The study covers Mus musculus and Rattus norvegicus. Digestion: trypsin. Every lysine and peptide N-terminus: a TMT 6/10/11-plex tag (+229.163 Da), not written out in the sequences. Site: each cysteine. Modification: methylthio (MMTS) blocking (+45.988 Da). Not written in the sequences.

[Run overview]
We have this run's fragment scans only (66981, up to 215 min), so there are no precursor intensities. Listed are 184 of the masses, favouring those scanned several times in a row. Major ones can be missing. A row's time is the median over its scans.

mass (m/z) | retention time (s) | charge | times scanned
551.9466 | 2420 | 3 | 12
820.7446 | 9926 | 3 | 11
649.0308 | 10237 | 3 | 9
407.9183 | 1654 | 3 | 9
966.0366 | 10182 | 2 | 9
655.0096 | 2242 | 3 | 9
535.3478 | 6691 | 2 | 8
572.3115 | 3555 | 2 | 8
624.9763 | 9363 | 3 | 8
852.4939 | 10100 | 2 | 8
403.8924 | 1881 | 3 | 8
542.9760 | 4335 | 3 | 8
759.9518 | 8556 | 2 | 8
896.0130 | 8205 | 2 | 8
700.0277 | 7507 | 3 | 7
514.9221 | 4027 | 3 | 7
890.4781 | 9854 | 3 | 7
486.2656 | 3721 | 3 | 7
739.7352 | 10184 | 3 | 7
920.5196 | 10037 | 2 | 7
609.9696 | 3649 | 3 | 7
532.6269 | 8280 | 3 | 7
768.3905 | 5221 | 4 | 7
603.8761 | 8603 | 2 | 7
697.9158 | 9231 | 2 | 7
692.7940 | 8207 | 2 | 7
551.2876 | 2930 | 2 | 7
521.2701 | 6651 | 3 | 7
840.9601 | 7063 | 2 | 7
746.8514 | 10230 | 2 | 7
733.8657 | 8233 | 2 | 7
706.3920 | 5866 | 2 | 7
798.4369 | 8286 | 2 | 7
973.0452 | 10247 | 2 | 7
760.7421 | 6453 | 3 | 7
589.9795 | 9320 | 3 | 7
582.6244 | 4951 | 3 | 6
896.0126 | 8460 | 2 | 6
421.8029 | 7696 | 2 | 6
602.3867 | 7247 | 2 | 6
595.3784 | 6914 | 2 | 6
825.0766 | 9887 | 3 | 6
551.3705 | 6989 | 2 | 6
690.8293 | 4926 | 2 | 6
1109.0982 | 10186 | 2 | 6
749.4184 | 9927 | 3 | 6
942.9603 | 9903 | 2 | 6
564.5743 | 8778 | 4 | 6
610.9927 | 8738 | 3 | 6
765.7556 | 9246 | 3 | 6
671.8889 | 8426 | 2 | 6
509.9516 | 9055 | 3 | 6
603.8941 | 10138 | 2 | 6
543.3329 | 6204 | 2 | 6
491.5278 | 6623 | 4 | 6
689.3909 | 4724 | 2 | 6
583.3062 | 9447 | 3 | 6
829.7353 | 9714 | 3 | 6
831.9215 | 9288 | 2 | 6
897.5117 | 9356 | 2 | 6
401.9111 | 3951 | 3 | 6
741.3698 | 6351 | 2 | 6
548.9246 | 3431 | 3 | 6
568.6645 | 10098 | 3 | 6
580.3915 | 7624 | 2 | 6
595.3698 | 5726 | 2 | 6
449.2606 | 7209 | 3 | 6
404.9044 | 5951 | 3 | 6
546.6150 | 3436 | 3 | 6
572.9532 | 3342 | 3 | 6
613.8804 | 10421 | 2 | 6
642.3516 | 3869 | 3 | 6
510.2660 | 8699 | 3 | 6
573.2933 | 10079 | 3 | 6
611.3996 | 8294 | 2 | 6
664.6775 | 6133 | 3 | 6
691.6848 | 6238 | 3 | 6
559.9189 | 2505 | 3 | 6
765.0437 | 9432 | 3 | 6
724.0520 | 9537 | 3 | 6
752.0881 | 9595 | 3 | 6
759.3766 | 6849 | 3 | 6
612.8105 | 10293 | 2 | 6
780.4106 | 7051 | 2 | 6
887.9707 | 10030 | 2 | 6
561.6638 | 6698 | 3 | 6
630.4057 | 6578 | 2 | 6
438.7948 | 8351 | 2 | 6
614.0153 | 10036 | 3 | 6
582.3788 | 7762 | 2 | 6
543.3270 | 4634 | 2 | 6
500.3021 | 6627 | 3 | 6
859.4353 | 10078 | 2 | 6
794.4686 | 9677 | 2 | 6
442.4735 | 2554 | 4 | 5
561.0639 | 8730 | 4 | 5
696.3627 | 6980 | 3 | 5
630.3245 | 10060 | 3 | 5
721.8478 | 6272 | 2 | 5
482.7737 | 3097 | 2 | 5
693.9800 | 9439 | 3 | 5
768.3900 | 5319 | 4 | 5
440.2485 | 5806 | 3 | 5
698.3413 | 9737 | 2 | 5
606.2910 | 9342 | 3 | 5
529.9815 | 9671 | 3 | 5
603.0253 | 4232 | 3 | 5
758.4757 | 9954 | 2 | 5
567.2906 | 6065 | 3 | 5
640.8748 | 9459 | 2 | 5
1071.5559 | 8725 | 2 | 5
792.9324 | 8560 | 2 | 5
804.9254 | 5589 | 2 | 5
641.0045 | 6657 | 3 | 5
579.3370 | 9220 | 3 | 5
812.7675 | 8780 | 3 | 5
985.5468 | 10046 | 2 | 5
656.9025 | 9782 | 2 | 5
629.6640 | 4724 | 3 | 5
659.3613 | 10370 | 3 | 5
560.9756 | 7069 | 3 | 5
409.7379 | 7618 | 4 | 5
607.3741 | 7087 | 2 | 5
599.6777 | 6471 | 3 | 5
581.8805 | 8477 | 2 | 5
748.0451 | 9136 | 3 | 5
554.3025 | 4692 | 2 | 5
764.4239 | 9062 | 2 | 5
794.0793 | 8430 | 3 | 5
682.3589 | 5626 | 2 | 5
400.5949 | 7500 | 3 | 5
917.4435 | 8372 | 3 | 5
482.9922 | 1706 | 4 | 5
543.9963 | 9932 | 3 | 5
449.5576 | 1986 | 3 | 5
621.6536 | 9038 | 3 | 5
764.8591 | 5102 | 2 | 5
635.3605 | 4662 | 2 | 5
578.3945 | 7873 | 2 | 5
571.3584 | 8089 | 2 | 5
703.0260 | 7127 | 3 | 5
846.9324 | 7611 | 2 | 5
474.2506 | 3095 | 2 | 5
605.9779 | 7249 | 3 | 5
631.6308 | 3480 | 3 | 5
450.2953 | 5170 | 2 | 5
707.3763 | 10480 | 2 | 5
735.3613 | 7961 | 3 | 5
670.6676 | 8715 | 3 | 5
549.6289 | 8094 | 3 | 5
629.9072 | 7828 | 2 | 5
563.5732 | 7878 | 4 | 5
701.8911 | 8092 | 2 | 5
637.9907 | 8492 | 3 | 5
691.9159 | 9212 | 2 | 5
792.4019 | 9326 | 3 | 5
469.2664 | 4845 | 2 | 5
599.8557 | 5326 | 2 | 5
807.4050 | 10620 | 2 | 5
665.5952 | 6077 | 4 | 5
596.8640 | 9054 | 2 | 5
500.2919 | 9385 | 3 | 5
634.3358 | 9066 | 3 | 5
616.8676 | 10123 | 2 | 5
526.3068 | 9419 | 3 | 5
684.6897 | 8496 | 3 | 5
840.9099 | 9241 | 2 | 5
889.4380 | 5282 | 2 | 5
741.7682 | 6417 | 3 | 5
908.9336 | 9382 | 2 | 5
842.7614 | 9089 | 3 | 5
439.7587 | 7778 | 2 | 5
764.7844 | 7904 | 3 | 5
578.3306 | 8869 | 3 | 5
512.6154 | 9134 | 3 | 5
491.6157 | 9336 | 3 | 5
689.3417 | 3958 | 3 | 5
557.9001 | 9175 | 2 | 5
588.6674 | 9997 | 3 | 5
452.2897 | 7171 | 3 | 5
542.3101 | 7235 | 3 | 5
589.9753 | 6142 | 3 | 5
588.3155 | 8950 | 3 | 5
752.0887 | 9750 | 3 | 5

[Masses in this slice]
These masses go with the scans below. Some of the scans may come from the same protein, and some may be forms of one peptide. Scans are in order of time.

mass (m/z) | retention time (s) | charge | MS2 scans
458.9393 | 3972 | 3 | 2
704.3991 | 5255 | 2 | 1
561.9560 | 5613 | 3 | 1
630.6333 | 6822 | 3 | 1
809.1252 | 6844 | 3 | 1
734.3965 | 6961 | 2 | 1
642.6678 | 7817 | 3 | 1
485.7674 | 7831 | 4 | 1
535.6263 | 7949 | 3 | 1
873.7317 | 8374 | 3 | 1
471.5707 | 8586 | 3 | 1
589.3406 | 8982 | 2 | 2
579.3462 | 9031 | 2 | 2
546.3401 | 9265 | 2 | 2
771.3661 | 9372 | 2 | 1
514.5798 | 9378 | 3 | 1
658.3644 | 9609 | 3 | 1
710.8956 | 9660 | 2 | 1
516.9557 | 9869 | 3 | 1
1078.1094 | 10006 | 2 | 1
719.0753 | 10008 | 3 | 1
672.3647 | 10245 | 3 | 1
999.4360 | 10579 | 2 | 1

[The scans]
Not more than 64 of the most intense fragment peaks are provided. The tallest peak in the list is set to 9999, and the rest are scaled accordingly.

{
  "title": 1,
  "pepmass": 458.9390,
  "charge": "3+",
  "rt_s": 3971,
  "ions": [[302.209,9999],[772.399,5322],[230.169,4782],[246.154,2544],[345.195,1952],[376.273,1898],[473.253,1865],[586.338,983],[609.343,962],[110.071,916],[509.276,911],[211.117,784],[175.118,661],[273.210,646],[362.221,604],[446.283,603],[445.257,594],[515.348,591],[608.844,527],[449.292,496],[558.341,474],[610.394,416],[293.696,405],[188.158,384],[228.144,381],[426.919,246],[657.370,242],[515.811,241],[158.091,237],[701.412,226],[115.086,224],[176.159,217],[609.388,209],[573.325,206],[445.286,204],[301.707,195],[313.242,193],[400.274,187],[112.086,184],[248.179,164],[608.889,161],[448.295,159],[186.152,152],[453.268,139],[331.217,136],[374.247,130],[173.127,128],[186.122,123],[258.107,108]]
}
Proposed peptide: DQLADARK, strong, 85%
From: DNA topoisomerase 1 (Top1, Q9WUL0, Rattus norvegicus)
Peak annotations:
302.209 → y3^2
772.399 → b5
230.169 → intact tag
345.195 → b1
376.273 → y1
473.253 → b2
586.338 → b3
445.257 → a2
515.348 → y2-NH3
558.341 → a3
293.696 → y3-NH3^2
228.144 → int AR
657.370 → b4
515.811 → y7^2
701.412 → y4-NH3
112.086 → imm. R-NH3
453.268 → precursor-NH3^3
258.107 → int ADA

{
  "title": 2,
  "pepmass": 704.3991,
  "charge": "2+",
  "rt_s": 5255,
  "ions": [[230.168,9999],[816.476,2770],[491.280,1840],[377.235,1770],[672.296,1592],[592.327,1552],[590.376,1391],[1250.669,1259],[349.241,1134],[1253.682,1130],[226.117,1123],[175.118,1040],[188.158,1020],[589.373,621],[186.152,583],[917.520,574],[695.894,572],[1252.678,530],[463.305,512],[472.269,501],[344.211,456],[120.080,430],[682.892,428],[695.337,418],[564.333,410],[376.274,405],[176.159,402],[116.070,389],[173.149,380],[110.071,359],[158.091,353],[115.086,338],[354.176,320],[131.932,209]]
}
Proposed peptide: FNTPQQSK, moderate, 75%
From: Obg-like ATPase 1 (Ola1, A0JPJ7, Rattus norvegicus), if the peptide is right
Peak annotations:
230.168 → intact tag
816.476 → y5
491.280 → b2
377.235 → b1
592.327 → b3
349.241 → a1
917.520 → y6
695.894 → precursor-NH3^2
463.305 → y2
120.080 → imm. F
564.333 → a3
376.274 → y1
354.176 → int PQQ

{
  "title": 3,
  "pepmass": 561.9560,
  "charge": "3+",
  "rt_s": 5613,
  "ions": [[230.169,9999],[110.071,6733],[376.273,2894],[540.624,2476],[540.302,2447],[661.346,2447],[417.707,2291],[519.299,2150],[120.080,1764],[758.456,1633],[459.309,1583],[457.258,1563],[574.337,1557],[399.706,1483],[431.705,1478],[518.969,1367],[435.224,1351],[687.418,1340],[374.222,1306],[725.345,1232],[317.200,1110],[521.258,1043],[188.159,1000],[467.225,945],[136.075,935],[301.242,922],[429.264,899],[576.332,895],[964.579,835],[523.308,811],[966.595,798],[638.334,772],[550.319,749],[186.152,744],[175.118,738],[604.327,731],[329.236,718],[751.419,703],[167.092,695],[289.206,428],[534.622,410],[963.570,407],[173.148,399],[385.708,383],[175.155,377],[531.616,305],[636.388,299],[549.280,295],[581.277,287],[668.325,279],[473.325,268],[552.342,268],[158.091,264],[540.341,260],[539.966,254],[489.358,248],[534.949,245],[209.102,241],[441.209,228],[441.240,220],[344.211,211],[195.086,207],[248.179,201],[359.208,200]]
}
Proposed peptide: SGM(ox)FGHALDM(ox)K, very strong, 99%
From: Acetyl-coenzyme A transporter 1 (Slc33a1, Q6AYY8, Rattus norvegicus)
Peak annotations:
230.169 → intact tag
110.071 → imm. H
376.273 → y1
540.624 → precursor-CH4SO^3
661.346 → b5-CH4SO
120.080 → imm. F
758.456 → y5-CH4SO
459.309 → y2-CH4SO
457.258 → b3-CH4SO
574.337 → y3-CH4SO
431.705 → b6^2
687.418 → y4-CH4SO
374.222 → b2
725.345 → b5
317.200 → b1
521.258 → b3
467.225 → b7^2
523.308 → y2
638.334 → y3
604.327 → b4-CH4SO
751.419 → y4
289.206 → a1
581.277 → b9^2
668.325 → b4

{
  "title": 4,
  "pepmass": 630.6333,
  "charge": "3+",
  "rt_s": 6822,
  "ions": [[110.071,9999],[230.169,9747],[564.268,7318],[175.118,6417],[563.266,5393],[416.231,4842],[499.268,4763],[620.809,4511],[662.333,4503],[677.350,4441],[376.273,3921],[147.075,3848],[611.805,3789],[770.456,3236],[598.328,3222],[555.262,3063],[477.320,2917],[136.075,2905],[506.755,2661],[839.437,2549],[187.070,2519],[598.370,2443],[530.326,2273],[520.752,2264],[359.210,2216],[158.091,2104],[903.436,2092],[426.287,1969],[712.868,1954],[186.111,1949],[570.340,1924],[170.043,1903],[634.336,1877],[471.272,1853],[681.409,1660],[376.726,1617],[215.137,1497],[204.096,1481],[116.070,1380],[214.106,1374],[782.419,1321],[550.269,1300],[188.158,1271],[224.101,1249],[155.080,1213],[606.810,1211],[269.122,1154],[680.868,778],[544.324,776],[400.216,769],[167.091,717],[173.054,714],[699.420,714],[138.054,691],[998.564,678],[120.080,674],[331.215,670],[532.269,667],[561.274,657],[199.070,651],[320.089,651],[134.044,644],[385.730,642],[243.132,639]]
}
Proposed peptide: EGM(ox)VPSGHSLLAM(ox)DGQ, very strong, 99%
From: Tyrosine-protein phosphatase non-receptor type 9 (Ptpn9, Q641Z2, Rattus norvegicus)
Peak annotations:
110.071 → imm. H
230.169 → intact tag
564.268 → b9^2
563.266 → b3
416.231 → b2
499.268 → b3-CH4SO
620.809 → b10^2
662.333 → b4
677.350 → b11^2
147.075 → y1
611.805 → b10-H2O^2
555.262 → b9-H2O^2
839.437 → b7-CH4SO
187.070 → y2-NH3
520.752 → b8^2
359.210 → b1
903.436 → b7
712.868 → b12^2
634.336 → a4
204.096 → y2
782.419 → b6-CH4SO
173.054 → int DG
331.215 → a1
320.089 → int M(ox)DG

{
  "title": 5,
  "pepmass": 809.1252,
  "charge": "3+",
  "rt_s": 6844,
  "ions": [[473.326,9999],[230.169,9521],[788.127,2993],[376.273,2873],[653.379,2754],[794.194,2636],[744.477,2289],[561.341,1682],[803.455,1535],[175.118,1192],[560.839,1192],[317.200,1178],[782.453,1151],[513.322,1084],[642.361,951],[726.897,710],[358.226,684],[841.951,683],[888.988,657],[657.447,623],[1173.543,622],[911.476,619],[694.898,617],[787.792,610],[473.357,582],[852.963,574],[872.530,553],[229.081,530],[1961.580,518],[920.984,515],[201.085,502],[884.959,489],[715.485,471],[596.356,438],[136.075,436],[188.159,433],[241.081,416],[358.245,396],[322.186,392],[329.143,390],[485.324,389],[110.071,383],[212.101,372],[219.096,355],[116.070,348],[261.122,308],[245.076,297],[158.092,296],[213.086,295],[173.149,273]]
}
Proposed peptide: QKYLEANM(ox)TQSALPK, very strong, 99%
From: Obg-like ATPase 1 (Ola1, A0JPJ7, Rattus norvegicus)
Peak annotations:
473.326 → y2
230.169 → intact tag
376.273 → y1
653.379 → b7^2
744.477 → y5
803.455 → precursor-NH3^3
560.839 → b5^2
726.897 → b8^2
358.226 → b1
657.447 → y4
911.476 → b12-H2O^2
787.792 → precursor-CH4SO^3
872.530 → y6
201.085 → int EA
884.959 → b11^2
715.485 → b2
596.356 → b6^2
136.075 → imm. Y
358.245 → b2^2

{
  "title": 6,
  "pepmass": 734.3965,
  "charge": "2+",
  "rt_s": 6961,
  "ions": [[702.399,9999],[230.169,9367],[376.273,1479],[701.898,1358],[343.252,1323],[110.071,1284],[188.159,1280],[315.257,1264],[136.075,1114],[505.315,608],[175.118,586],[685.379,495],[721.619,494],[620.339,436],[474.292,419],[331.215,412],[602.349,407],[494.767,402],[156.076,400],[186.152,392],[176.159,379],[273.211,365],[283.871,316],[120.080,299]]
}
Proposed peptide: IMQM(ox)VDEK, very strong, 99%
From: Acid ceramidase (Asah1, Q6P7S1, Rattus norvegicus)
Peak annotations:
702.399 → precursor-CH4SO^2
230.169 → intact tag
376.273 → y1
343.252 → b1
315.257 → a1
505.315 → y2
620.339 → y3
474.292 → b2
602.349 → b3

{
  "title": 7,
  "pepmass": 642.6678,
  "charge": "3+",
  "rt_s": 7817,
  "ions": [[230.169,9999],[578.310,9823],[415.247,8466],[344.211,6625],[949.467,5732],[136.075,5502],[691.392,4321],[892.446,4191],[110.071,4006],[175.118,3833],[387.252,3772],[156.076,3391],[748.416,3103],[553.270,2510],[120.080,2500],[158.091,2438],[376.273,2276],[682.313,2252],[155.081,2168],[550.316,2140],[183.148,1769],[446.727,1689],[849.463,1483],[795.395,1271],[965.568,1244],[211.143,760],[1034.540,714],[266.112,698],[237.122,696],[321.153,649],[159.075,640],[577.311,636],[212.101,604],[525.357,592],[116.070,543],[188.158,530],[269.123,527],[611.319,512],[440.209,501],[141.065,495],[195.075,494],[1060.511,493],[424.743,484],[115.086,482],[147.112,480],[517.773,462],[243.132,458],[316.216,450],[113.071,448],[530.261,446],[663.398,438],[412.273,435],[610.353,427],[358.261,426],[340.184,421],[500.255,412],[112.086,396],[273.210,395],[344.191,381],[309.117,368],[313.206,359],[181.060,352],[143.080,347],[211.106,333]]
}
Proposed peptide: NAYIGTQGPLENTYR, very strong, 99%
From: Tyrosine-protein phosphatase non-receptor type 9 (Ptpn9, Q641Z2, Rattus norvegicus)
Peak annotations:
230.169 → intact tag
578.310 → b3
415.247 → b2
344.211 → b1
949.467 → y8
136.075 → imm. Y
691.392 → b4
892.446 → y7
175.118 → y1
387.252 → a2
748.416 → b5
553.270 → y4
158.091 → y1-NH3
682.313 → y5
155.081 → int GP
550.316 → a3
183.148 → int PL-CO
446.727 → y7^2
849.463 → b6
795.395 → y6
211.143 → int PL
1034.540 → b8
321.153 → y2-NH3
159.075 → int GT
141.065 → int GT-H2O
243.132 → int LE
316.216 → a1
530.261 → y9-H2O^2
663.398 → a4
340.184 → int PLE
112.086 → imm. R-NH3

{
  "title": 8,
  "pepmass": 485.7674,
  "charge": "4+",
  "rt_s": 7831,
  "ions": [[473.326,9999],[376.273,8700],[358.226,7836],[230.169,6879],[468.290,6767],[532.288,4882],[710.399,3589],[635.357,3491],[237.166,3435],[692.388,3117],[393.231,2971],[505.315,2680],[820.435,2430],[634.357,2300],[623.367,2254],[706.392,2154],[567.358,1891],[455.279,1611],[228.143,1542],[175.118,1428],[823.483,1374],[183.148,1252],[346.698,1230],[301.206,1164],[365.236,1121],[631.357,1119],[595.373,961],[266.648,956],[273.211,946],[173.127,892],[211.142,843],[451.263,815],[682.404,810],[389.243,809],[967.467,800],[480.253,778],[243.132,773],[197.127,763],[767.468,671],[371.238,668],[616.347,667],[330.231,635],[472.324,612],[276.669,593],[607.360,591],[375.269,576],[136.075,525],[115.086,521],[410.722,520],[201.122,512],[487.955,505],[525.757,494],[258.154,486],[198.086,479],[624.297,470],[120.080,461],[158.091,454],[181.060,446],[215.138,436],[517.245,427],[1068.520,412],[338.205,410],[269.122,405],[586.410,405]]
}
Proposed peptide: YLEANM(ox)TQSALPK, very strong, 99%
From: Obg-like ATPase 1 (Ola1, A0JPJ7, Rattus norvegicus)
Peak annotations:
473.326 → y2
376.273 → y1
230.169 → intact tag
635.357 → b3
237.166 → y2^2
393.231 → b1
820.435 → b5
706.392 → b4
365.236 → a1
967.467 → b6
607.360 → a3
136.075 → imm. Y
1068.520 → b7
586.410 → y3

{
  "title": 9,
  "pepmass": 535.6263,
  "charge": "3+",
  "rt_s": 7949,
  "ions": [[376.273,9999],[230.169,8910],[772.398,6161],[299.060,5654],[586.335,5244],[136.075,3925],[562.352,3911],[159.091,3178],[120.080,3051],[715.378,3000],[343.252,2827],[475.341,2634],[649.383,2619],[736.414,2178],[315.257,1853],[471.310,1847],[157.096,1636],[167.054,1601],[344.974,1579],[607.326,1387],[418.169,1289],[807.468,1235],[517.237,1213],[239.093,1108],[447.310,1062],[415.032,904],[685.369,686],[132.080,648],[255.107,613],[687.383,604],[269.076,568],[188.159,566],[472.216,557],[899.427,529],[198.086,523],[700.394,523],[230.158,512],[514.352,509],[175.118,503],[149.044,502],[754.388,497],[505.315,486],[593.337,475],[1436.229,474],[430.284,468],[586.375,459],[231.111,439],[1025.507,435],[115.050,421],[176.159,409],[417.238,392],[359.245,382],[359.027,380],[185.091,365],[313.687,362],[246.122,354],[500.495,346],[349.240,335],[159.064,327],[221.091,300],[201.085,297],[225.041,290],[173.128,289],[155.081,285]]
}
Proposed peptide: LQDEGPSSWK, very strong, 99%
From: Acetyl-coenzyme A transporter 1 (Slc33a1, Q6AYY8, Rattus norvegicus)
Peak annotations:
376.273 → y1
230.169 → intact tag
772.398 → b5
586.335 → b3
562.352 → y2
159.091 → imm. W
715.378 → b4
343.252 → b1
649.383 → y3
736.414 → y4
315.257 → a1
471.310 → b2
157.096 → int PS-CO
687.383 → a4
754.388 → b5-H2O
1025.507 → b8-H2O
417.238 → y5^2
359.245 → y1-NH3
185.091 → int PS
155.081 → int GP

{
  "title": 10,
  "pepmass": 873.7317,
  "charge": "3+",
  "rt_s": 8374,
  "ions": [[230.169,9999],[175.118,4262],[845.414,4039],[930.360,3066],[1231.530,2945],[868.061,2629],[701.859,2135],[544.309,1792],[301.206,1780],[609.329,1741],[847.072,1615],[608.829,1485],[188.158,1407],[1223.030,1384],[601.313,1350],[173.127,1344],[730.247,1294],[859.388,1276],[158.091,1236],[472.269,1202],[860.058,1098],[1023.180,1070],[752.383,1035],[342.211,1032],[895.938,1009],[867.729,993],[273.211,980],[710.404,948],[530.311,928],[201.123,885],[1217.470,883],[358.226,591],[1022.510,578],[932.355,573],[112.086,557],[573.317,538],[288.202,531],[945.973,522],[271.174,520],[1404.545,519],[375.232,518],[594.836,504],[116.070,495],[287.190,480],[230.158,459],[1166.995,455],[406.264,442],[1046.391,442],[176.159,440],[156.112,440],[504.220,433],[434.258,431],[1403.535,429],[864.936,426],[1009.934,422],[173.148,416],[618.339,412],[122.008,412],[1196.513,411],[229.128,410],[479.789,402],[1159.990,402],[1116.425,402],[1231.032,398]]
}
Proposed peptide: AGNEKEEGETADTVGCCSLR, very strong, 99%
From: DNA topoisomerase 1 (Top1, Q9WUL0, Rattus norvegicus)
Peak annotations:
230.169 → intact tag
175.118 → y1
845.414 → b12^2
930.360 → y8
868.061 → precursor-NH3^3
701.859 → b9^2
544.309 → b6^2
301.206 → b1
609.329 → b7^2 M+1
608.829 → b7^2
1223.030 → b19^2
601.313 → b4
173.127 → int TV-CO
730.247 → y6
158.091 → y1-NH3
472.269 → b3
752.383 → b10^2
895.938 → b13^2
867.729 → precursor-H2O^3
273.211 → a1
201.123 → int TV
1217.470 → y11
358.226 → b2
112.086 → imm. R-NH3
573.317 → a4
288.202 → y2
271.174 → y2-NH3
1404.545 → y13 M+1
375.232 → y3
1403.535 → y13
1009.934 → y16^2
479.789 → b5^2
1159.990 → y19^2
1116.425 → y10

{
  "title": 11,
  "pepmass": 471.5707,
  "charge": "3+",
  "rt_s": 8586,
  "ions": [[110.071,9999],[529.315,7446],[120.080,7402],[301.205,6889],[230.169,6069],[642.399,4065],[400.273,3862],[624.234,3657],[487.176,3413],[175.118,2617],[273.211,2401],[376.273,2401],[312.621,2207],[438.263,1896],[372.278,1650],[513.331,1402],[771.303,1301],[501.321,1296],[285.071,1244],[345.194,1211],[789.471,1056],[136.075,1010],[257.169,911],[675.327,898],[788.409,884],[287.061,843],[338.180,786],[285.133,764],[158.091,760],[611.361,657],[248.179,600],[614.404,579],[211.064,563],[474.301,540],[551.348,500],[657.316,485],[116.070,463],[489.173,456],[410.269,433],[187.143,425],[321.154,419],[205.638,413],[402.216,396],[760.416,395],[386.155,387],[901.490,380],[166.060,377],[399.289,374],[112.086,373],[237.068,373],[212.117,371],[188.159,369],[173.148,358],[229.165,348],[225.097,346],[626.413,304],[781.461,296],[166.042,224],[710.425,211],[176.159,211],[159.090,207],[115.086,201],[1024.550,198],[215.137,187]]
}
Proposed peptide: AVELFHCYR, very strong, 99%
From: Tyrosine-protein phosphatase non-receptor type 9 (Ptpn9, Q641Z2, Rattus norvegicus)
Peak annotations:
110.071 → imm. H
529.315 → b3
120.080 → imm. F
301.205 → b1
230.169 → intact tag
642.399 → b4
400.273 → b2
624.234 → y4
487.176 → y3
175.118 → y1
273.211 → a1
312.621 → y4^2
372.278 → a2
771.303 → y5
501.321 → a3
789.471 → b5
136.075 → imm. Y
287.061 → int HC
338.180 → y2
285.133 → int FH
158.091 → y1-NH3
614.404 → a4
321.154 → y2-NH3
386.155 → y5^2
112.086 → imm. R-NH3

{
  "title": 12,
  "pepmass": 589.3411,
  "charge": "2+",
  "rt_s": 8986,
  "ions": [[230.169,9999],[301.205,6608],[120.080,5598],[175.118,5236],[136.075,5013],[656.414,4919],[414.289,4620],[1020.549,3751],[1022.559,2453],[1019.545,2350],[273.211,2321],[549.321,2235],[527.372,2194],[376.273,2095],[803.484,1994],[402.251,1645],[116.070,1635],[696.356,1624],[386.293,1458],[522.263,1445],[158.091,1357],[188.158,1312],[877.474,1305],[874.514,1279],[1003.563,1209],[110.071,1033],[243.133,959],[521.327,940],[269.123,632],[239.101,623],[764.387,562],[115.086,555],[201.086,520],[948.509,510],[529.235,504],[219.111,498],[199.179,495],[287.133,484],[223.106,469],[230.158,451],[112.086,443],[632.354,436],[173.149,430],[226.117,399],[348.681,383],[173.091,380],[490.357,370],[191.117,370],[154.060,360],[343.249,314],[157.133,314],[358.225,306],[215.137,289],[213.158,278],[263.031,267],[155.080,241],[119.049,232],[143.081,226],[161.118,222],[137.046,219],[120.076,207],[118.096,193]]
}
Proposed peptide: AILEFAER, very strong, 99%
From: Tyrosine-protein phosphatase non-receptor type 9 (Ptpn9, Q641Z2, Rattus norvegicus)
Peak annotations:
230.169 → intact tag
301.205 → b1
120.080 → imm. F
175.118 → y1
656.414 → b4
414.289 → b2
273.211 → a1
527.372 → b3
803.484 → b5
386.293 → a2
522.263 → y4
158.091 → y1-NH3
877.474 → y7
874.514 → b6
1003.563 → b7
243.133 → int LE
764.387 → y6
201.086 → int AE
219.111 → int FA
287.133 → y2-NH3
112.086 → imm. R-NH3
173.091 → int AE-CO
191.117 → int FA-CO
215.137 → int LE-CO

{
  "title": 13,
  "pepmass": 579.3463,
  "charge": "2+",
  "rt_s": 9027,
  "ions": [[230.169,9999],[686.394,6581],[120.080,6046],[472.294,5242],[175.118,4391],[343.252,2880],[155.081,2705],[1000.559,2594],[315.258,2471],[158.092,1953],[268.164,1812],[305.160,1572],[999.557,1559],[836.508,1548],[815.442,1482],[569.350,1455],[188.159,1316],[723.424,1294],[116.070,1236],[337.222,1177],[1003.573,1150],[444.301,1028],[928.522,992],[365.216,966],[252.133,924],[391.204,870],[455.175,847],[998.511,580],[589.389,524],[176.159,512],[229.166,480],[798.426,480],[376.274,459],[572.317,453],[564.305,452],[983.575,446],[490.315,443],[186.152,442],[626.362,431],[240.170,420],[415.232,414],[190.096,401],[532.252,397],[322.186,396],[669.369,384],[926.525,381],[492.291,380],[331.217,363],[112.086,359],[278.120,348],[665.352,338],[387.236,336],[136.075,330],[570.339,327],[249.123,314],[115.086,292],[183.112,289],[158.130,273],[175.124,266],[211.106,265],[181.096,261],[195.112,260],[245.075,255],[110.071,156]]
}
Proposed peptide: IEPPGLFR, very strong, 99%
From: DNA topoisomerase 1 (Top1, Q9WUL0, Rattus norvegicus)
Peak annotations:
230.169 → intact tag
686.394 → y6
120.080 → imm. F
472.294 → b2
175.118 → y1
343.252 → b1
155.081 → int PG
315.258 → a1
158.092 → y1-NH3
268.164 → int PGL
305.160 → y2-NH3
836.508 → b6
815.442 → y7
569.350 → b3
723.424 → b5
444.301 → a2
365.216 → int PPGL
252.133 → int PPG
572.317 → y5-NH3
983.575 → b7
415.232 → int PGLF
322.186 → y2
669.369 → y6-NH3
492.291 → y4
112.086 → imm. R-NH3
570.339 → precursor-H2O^2
195.112 → int PP

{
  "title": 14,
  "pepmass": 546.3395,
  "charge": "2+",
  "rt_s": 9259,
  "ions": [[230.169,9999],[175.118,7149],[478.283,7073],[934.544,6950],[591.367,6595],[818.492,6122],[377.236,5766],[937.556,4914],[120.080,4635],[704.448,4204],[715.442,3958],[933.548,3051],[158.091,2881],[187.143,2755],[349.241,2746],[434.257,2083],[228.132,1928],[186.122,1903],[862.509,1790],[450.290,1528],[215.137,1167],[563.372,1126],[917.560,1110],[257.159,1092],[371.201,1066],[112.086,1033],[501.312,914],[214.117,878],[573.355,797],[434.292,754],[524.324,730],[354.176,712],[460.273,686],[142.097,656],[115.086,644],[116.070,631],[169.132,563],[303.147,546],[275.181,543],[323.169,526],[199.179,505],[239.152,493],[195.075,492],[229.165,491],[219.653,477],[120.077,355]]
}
Proposed peptide: FTILNVR, very strong, 99%
From: Tyrosine-protein phosphatase non-receptor type 9 (Ptpn9, Q641Z2, Rattus norvegicus)
Peak annotations:
230.169 → intact tag
175.118 → y1
478.283 → b2
591.367 → b3
818.492 → b5
377.236 → b1
120.080 → imm. F
704.448 → b4
715.442 → y6
158.091 → y1-NH3
187.143 → int TI-CO
349.241 → a1
228.132 → int LN
186.122 → int NV-CO
450.290 → a2
215.137 → int TI
563.372 → a3
917.560 → b6
257.159 → y2-NH3
371.201 → y3-NH3
112.086 → imm. R-NH3
501.312 → y4
214.117 → int NV
573.355 → b3-H2O
460.273 → b2-H2O

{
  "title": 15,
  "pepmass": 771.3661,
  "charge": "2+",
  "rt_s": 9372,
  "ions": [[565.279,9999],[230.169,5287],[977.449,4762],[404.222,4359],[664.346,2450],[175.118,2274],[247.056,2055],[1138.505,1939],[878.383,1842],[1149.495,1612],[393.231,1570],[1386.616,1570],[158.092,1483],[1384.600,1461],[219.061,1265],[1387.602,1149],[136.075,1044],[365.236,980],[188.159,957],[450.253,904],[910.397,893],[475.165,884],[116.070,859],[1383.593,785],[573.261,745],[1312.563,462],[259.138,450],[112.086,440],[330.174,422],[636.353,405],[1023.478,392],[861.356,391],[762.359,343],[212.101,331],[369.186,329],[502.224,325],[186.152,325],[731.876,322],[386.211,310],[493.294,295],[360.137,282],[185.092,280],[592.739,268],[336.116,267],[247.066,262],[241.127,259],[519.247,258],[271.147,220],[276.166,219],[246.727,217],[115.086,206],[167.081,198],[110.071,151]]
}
Proposed peptide: YGDVPCLDQTR, very strong, 99%
From: Tyrosine-protein phosphatase non-receptor type 9 (Ptpn9, Q641Z2, Rattus norvegicus)
Peak annotations:
565.279 → b3
230.169 → intact tag
977.449 → y8
404.222 → y3
664.346 → b4
175.118 → y1
247.056 → int PC
1138.505 → b8
878.383 → y7
1149.495 → y10
393.231 → b1
158.092 → y1-NH3
219.061 → int PC-CO
136.075 → imm. Y
365.236 → a1
450.253 → b2
910.397 → b6
475.165 → int PCLD
259.138 → y2-NH3
112.086 → imm. R-NH3
636.353 → a4
1023.478 → b7
861.356 → y7-NH3
762.359 → precursor-H2O^2
502.224 → y4-NH3
386.211 → y3-H2O
360.137 → int PCL
519.247 → y4
276.166 → y2

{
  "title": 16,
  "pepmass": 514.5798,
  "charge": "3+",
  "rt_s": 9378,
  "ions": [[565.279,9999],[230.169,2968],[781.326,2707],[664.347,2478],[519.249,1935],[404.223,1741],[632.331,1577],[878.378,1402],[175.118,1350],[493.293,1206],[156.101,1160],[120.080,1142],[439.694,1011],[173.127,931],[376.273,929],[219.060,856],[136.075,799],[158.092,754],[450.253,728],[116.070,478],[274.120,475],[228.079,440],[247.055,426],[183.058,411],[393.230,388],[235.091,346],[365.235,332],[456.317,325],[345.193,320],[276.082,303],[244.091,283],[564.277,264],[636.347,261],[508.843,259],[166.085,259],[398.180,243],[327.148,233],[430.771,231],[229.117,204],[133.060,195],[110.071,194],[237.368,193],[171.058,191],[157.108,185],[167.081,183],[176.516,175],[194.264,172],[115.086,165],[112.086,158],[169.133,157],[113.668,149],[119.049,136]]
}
Same neutral mass as scan 15, at another charge and at about the same time. Recurring here: that scan's b1, b2, b3, b4, y1, y3, y4 and y7.
Proposed peptide: YGDVPCLDQTR, very strong, 99%
From: Tyrosine-protein phosphatase non-receptor type 9 (Ptpn9, Q641Z2, Rattus norvegicus)
Peak annotations:
565.279 → b3
230.169 → intact tag
781.326 → y6
664.347 → b4
519.249 → y4
404.223 → y3
632.331 → y5
878.378 → y7
175.118 → y1
439.694 → y7^2
219.060 → int PC-CO
136.075 → imm. Y
158.092 → y1-NH3
450.253 → b2
247.055 → int PC
393.230 → b1
365.235 → a1
244.091 → int DQ
636.347 → a4
229.117 → int LD
157.108 → y1-H2O
112.086 → imm. R-NH3

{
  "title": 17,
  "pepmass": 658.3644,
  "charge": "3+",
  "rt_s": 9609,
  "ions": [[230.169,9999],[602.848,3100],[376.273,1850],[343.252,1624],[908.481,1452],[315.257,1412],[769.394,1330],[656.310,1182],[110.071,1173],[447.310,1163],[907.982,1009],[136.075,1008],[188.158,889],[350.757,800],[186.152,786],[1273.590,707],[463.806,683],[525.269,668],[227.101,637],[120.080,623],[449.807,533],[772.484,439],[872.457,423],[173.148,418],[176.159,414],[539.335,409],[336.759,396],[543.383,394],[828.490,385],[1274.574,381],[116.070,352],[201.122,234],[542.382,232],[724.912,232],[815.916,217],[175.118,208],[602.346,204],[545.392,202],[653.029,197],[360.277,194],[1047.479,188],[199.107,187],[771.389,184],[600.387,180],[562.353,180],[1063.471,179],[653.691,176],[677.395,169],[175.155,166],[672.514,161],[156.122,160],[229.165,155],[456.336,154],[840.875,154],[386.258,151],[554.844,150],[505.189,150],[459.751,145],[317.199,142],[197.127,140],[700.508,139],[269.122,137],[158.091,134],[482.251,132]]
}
Proposed peptide: LKPEYDIMCK, very strong, 99%
From: Obg-like ATPase 1 (Ola1, A0JPJ7, Rattus norvegicus)
Peak annotations:
230.169 → intact tag
602.848 → b6^2
376.273 → y1
343.252 → b1
315.257 → a1
769.394 → y4
656.310 → y3
136.075 → imm. Y
350.757 → b2^2
463.806 → b4^2
525.269 → y2
724.912 → b8^2
815.916 → y9^2
1047.479 → y6
672.514 → a2
505.189 → int PEYD
700.508 → b2

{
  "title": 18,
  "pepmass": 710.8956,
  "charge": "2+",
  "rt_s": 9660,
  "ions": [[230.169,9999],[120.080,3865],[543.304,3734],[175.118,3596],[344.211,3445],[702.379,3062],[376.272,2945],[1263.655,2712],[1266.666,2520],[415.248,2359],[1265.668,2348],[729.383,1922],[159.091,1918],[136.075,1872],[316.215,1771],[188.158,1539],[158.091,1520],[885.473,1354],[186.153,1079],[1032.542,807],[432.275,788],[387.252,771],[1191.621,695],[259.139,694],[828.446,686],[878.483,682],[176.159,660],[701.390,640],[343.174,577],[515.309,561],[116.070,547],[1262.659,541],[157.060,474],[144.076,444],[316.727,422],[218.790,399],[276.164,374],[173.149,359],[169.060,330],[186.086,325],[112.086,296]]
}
Proposed peptide: NAQWVGFITR, very strong, 99%
From: Acid ceramidase (Asah1, Q6P7S1, Rattus norvegicus)
Peak annotations:
230.169 → intact tag
120.080 → imm. F
543.304 → b3
175.118 → y1
344.211 → b1
702.379 → precursor-NH3^2
415.248 → b2
729.383 → b4
159.091 → imm. W
316.215 → a1
158.091 → y1-NH3
885.473 → b6
1032.542 → b7
387.252 → a2
259.139 → y2-NH3
828.446 → b5
878.483 → y7
701.390 → a4
343.174 → int WVG
515.309 → a3
276.164 → y2
112.086 → imm. R-NH3

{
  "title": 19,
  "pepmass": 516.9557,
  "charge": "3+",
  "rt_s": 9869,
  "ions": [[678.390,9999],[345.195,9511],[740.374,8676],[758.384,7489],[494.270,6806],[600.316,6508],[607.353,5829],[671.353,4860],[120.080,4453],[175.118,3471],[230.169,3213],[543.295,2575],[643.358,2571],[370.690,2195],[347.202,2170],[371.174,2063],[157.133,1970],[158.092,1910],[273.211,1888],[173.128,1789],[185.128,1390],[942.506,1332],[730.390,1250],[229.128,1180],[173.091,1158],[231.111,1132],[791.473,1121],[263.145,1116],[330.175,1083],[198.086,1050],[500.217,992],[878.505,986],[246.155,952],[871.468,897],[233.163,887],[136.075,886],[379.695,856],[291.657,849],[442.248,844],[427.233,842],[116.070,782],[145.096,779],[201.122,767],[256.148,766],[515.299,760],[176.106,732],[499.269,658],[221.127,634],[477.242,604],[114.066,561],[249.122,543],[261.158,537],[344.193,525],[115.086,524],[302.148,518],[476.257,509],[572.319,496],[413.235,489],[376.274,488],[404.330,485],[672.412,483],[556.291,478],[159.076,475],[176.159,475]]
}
Proposed peptide: DPTGASIALFTAR, very strong, 99%
From: Tyrosine-protein phosphatase non-receptor type 9 (Ptpn9, Q641Z2, Rattus norvegicus)
Peak annotations:
678.390 → y6
345.195 → b1
740.374 → b6-H2O
758.384 → b6
494.270 → y4
600.316 → b4
607.353 → y5
671.353 → b5
120.080 → imm. F
175.118 → y1
230.169 → intact tag
543.295 → b3
643.358 → a5
347.202 → y3
157.133 → int IA-CO
158.092 → y1-NH3
173.128 → int SI-CO
185.128 → int IA
942.506 → b8
730.390 → a6
229.128 → y2-NH3
173.091 → int TA
231.111 → int FT-H2O
791.473 → y7
330.175 → y3-NH3
878.505 → y8
246.155 → y2
871.468 → b7
233.163 → int LF-CO
442.248 → b2
145.096 → int TA-CO
201.122 → int SI
515.299 → a3
221.127 → int FT-CO
477.242 → y4-NH3
249.122 → int FT
261.158 → int LF
476.257 → y4-H2O
572.319 → a4
159.076 → int TG

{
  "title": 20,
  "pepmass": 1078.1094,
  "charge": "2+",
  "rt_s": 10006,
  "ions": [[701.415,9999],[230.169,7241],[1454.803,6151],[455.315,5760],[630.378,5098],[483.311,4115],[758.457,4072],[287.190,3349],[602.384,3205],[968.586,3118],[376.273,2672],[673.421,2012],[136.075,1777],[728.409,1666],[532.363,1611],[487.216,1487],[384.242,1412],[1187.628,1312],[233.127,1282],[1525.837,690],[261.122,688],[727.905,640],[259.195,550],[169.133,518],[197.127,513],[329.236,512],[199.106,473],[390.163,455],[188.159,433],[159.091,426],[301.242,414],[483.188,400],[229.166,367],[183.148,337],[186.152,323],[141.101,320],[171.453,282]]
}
Proposed peptide: GPVFAPPYEPLPEGVK, very strong, 99%
From: DNA topoisomerase 1 (Top1, Q9WUL0, Rattus norvegicus)
Peak annotations:
701.415 → b5
230.169 → intact tag
1454.803 → y11
455.315 → a3
630.378 → b4
483.311 → b3
758.457 → y5
287.190 → b1
602.384 → a4
968.586 → y7
376.273 → y1
673.421 → a5
136.075 → imm. Y
532.363 → y3
487.216 → int PPYE
384.242 → b2
1187.628 → b9
233.127 → int PY-CO
1525.837 → y12
261.122 → int PY
727.905 → y11^2
259.195 → a1
169.133 → int PV-CO
197.127 → int PV
390.163 → int PYE

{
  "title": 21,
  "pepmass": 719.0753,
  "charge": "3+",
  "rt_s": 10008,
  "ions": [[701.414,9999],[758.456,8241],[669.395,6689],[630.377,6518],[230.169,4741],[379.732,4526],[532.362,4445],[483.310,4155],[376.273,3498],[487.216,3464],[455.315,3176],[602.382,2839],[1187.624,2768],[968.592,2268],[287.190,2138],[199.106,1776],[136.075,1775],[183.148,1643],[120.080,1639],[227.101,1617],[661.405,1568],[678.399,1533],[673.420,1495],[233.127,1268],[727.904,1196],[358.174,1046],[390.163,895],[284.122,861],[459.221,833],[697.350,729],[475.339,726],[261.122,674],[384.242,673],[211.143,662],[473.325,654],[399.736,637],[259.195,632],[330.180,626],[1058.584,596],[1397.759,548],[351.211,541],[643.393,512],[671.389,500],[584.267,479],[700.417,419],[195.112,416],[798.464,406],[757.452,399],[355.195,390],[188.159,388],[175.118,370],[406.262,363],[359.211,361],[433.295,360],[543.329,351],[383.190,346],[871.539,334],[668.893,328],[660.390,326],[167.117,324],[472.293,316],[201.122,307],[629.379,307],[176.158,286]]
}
The same neutral mass as scan 20, in a different charge state and at about the same time. Recurring here: scan 20's b4, b5, b9, y1, y3, y5, y7 and y11^2.
Proposed peptide: GPVFAPPYEPLPEGVK, very strong, 99%
From: DNA topoisomerase 1 (Top1, Q9WUL0, Rattus norvegicus)
Peak annotations:
701.414 → b5
758.456 → y5
630.377 → b4
230.169 → intact tag
379.732 → y5^2
532.362 → y3
483.310 → b3
376.273 → y1
487.216 → int PPYE
455.315 → a3
602.382 → a4
1187.624 → b9
968.592 → y7
287.190 → b1
199.106 → int EP-CO
136.075 → imm. Y
183.148 → int PL-CO
120.080 → imm. F
227.101 → int EP
661.405 → y4
673.420 → a5
233.127 → int PY-CO
727.904 → y11^2
358.174 → int PPY
390.163 → int PYE
284.122 → int PEG
697.350 → int PPYEPL
475.339 → y2
261.122 → int PY
384.242 → b2
211.143 → int PL
259.195 → a1
1058.584 → b8
1397.759 → b11
643.393 → y4-H2O
584.267 → int PPYEP
195.112 → int PP
798.464 → b6
383.190 → int PEGV
871.539 → y6
167.117 → int PP-CO

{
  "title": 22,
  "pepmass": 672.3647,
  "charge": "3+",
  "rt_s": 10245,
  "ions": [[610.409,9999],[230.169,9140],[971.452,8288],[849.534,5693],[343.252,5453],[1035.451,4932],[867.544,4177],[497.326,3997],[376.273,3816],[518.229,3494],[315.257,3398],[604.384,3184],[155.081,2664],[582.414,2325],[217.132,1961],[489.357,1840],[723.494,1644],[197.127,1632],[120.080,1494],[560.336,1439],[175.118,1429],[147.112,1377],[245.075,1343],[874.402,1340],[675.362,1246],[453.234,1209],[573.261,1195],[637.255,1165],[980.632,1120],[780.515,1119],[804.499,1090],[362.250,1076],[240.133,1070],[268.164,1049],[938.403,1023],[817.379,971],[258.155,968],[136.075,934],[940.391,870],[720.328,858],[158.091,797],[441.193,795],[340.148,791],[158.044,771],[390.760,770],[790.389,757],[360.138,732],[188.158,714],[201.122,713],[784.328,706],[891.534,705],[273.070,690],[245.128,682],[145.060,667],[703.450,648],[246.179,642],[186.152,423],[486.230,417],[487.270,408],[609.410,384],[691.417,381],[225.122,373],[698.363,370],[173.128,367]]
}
Proposed peptide: LPGLIGSIPGPFGEEM(ox)R, very strong, 99%
From: Acid ceramidase (Asah1, Q6P7S1, Rattus norvegicus)
Peak annotations:
610.409 → b4
230.169 → intact tag
971.452 → y9-CH4SO
849.534 → b7-H2O
343.252 → b1
1035.451 → y9
867.544 → b7
497.326 → b3
518.229 → y9^2
315.257 → a1
155.081 → int PG
582.414 → a4
217.132 → int PF-CO
723.494 → b5
120.080 → imm. F
175.118 → y1
874.402 → y8-CH4SO
573.261 → y5-CH4SO
637.255 → y5
980.632 → b8
780.515 → b6
268.164 → int PGL
938.403 → y8
817.379 → y7-CH4SO
258.155 → y2-CH4SO
720.328 → y6-CH4SO
158.091 → y1-NH3
441.193 → y7^2
201.122 → int SI
784.328 → y6
245.128 → int PF
145.060 → int GS
486.230 → y9-CH4SO^2
173.128 → int SI-CO

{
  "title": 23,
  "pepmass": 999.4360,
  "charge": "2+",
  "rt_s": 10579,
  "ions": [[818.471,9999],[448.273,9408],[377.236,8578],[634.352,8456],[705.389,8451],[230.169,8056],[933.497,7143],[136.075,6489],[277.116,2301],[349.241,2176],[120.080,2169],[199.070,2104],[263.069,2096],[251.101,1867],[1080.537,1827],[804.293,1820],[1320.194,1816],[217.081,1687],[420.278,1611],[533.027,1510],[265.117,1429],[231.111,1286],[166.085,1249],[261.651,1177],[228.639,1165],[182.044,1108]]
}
Proposed peptide: FAWAIDM(ox)TDEDYEF, very strong, 99%
From: DNA topoisomerase 1 (Top1, Q9WUL0, Rattus norvegicus)
Peak annotations:
818.471 → b5
448.273 → b2
377.236 → b1
634.352 → b3
705.389 → b4
230.169 → intact tag
933.497 → b6
136.075 → imm. Y
277.116 → y2-H2O
349.241 → a1
120.080 → imm. F
199.070 → int TD-H2O
263.069 → int DM(ox)
1080.537 → b7
217.081 → int TD
420.278 → a2
166.085 → y1

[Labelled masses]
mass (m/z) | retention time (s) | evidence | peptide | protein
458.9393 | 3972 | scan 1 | DQLADARK | Top1
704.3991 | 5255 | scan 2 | FNTPQQSK (uncertain) | Ola1, if the peptide is right
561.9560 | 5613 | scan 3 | SGM(ox)FGHALDM(ox)K | Slc33a1
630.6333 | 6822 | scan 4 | EGM(ox)VPSGHSLLAM(ox)DGQ | Ptpn9
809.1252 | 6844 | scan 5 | QKYLEANM(ox)TQSALPK | Ola1
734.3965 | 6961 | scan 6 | IMQM(ox)VDEK | Asah1
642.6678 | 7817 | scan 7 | NAYIGTQGPLENTYR | Ptpn9
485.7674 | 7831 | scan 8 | YLEANM(ox)TQSALPK | Ola1
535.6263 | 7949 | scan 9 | LQDEGPSSWK | Slc33a1
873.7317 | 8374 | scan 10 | AGNEKEEGETADTVGCCSLR | Top1
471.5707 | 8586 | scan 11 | AVELFHCYR | Ptpn9
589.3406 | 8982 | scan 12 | AILEFAER | Ptpn9
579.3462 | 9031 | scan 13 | IEPPGLFR | Top1
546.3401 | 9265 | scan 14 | FTILNVR | Ptpn9
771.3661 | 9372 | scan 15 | YGDVPCLDQTR | Ptpn9
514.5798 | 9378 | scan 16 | YGDVPCLDQTR | Ptpn9
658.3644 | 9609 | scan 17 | LKPEYDIMCK | Ola1
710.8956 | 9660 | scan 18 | NAQWVGFITR | Asah1
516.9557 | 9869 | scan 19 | DPTGASIALFTAR | Ptpn9
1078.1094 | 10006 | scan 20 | GPVFAPPYEPLPEGVK | Top1
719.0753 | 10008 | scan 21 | GPVFAPPYEPLPEGVK | Top1
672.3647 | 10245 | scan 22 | LPGLIGSIPGPFGEEM(ox)R | Asah1
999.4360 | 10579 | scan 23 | FAWAIDM(ox)TDEDYEF | Top1

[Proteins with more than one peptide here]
- Scans 1, 10, 13, 20, 21 and 23: 5 peptides of DNA topoisomerase 1 (Top1, Q9WUL0, Rattus norvegicus). These scans cover residues 226-241, 357-364, 491-510, 658-665 and 754-767 of its 767 residues.
- Scans 3 and 9: 2 peptides of Acetyl-coenzyme A transporter 1 (Slc33a1, Q6AYY8, Rattus norvegicus). These scans cover residues 16-26 and 536-545 of its 550 residues.
- Scans 4, 7, 11, 12, 14, 15, 16 and 19: 7 peptides of Tyrosine-protein phosphatase non-receptor type 9 (Ptpn9, Q641Z2, Rattus norvegicus). These scans cover residues 61-69, 96-115, 333-343, 370-384 and 570-593 of its 593 residues.
- Scans 5, 8 and 17: 3 peptides of Obg-like ATPase 1 (Ola1, A0JPJ7, Rattus norvegicus). These scans cover residues 179-188 and 280-294 of its 396 residues. Scan 2 may belong here too.
- Scans 6, 18 and 22: 3 peptides of Acid ceramidase (Asah1, Q6P7S1, Rattus norvegicus). These scans cover residues 92-116 and 244-253 of its 394 residues.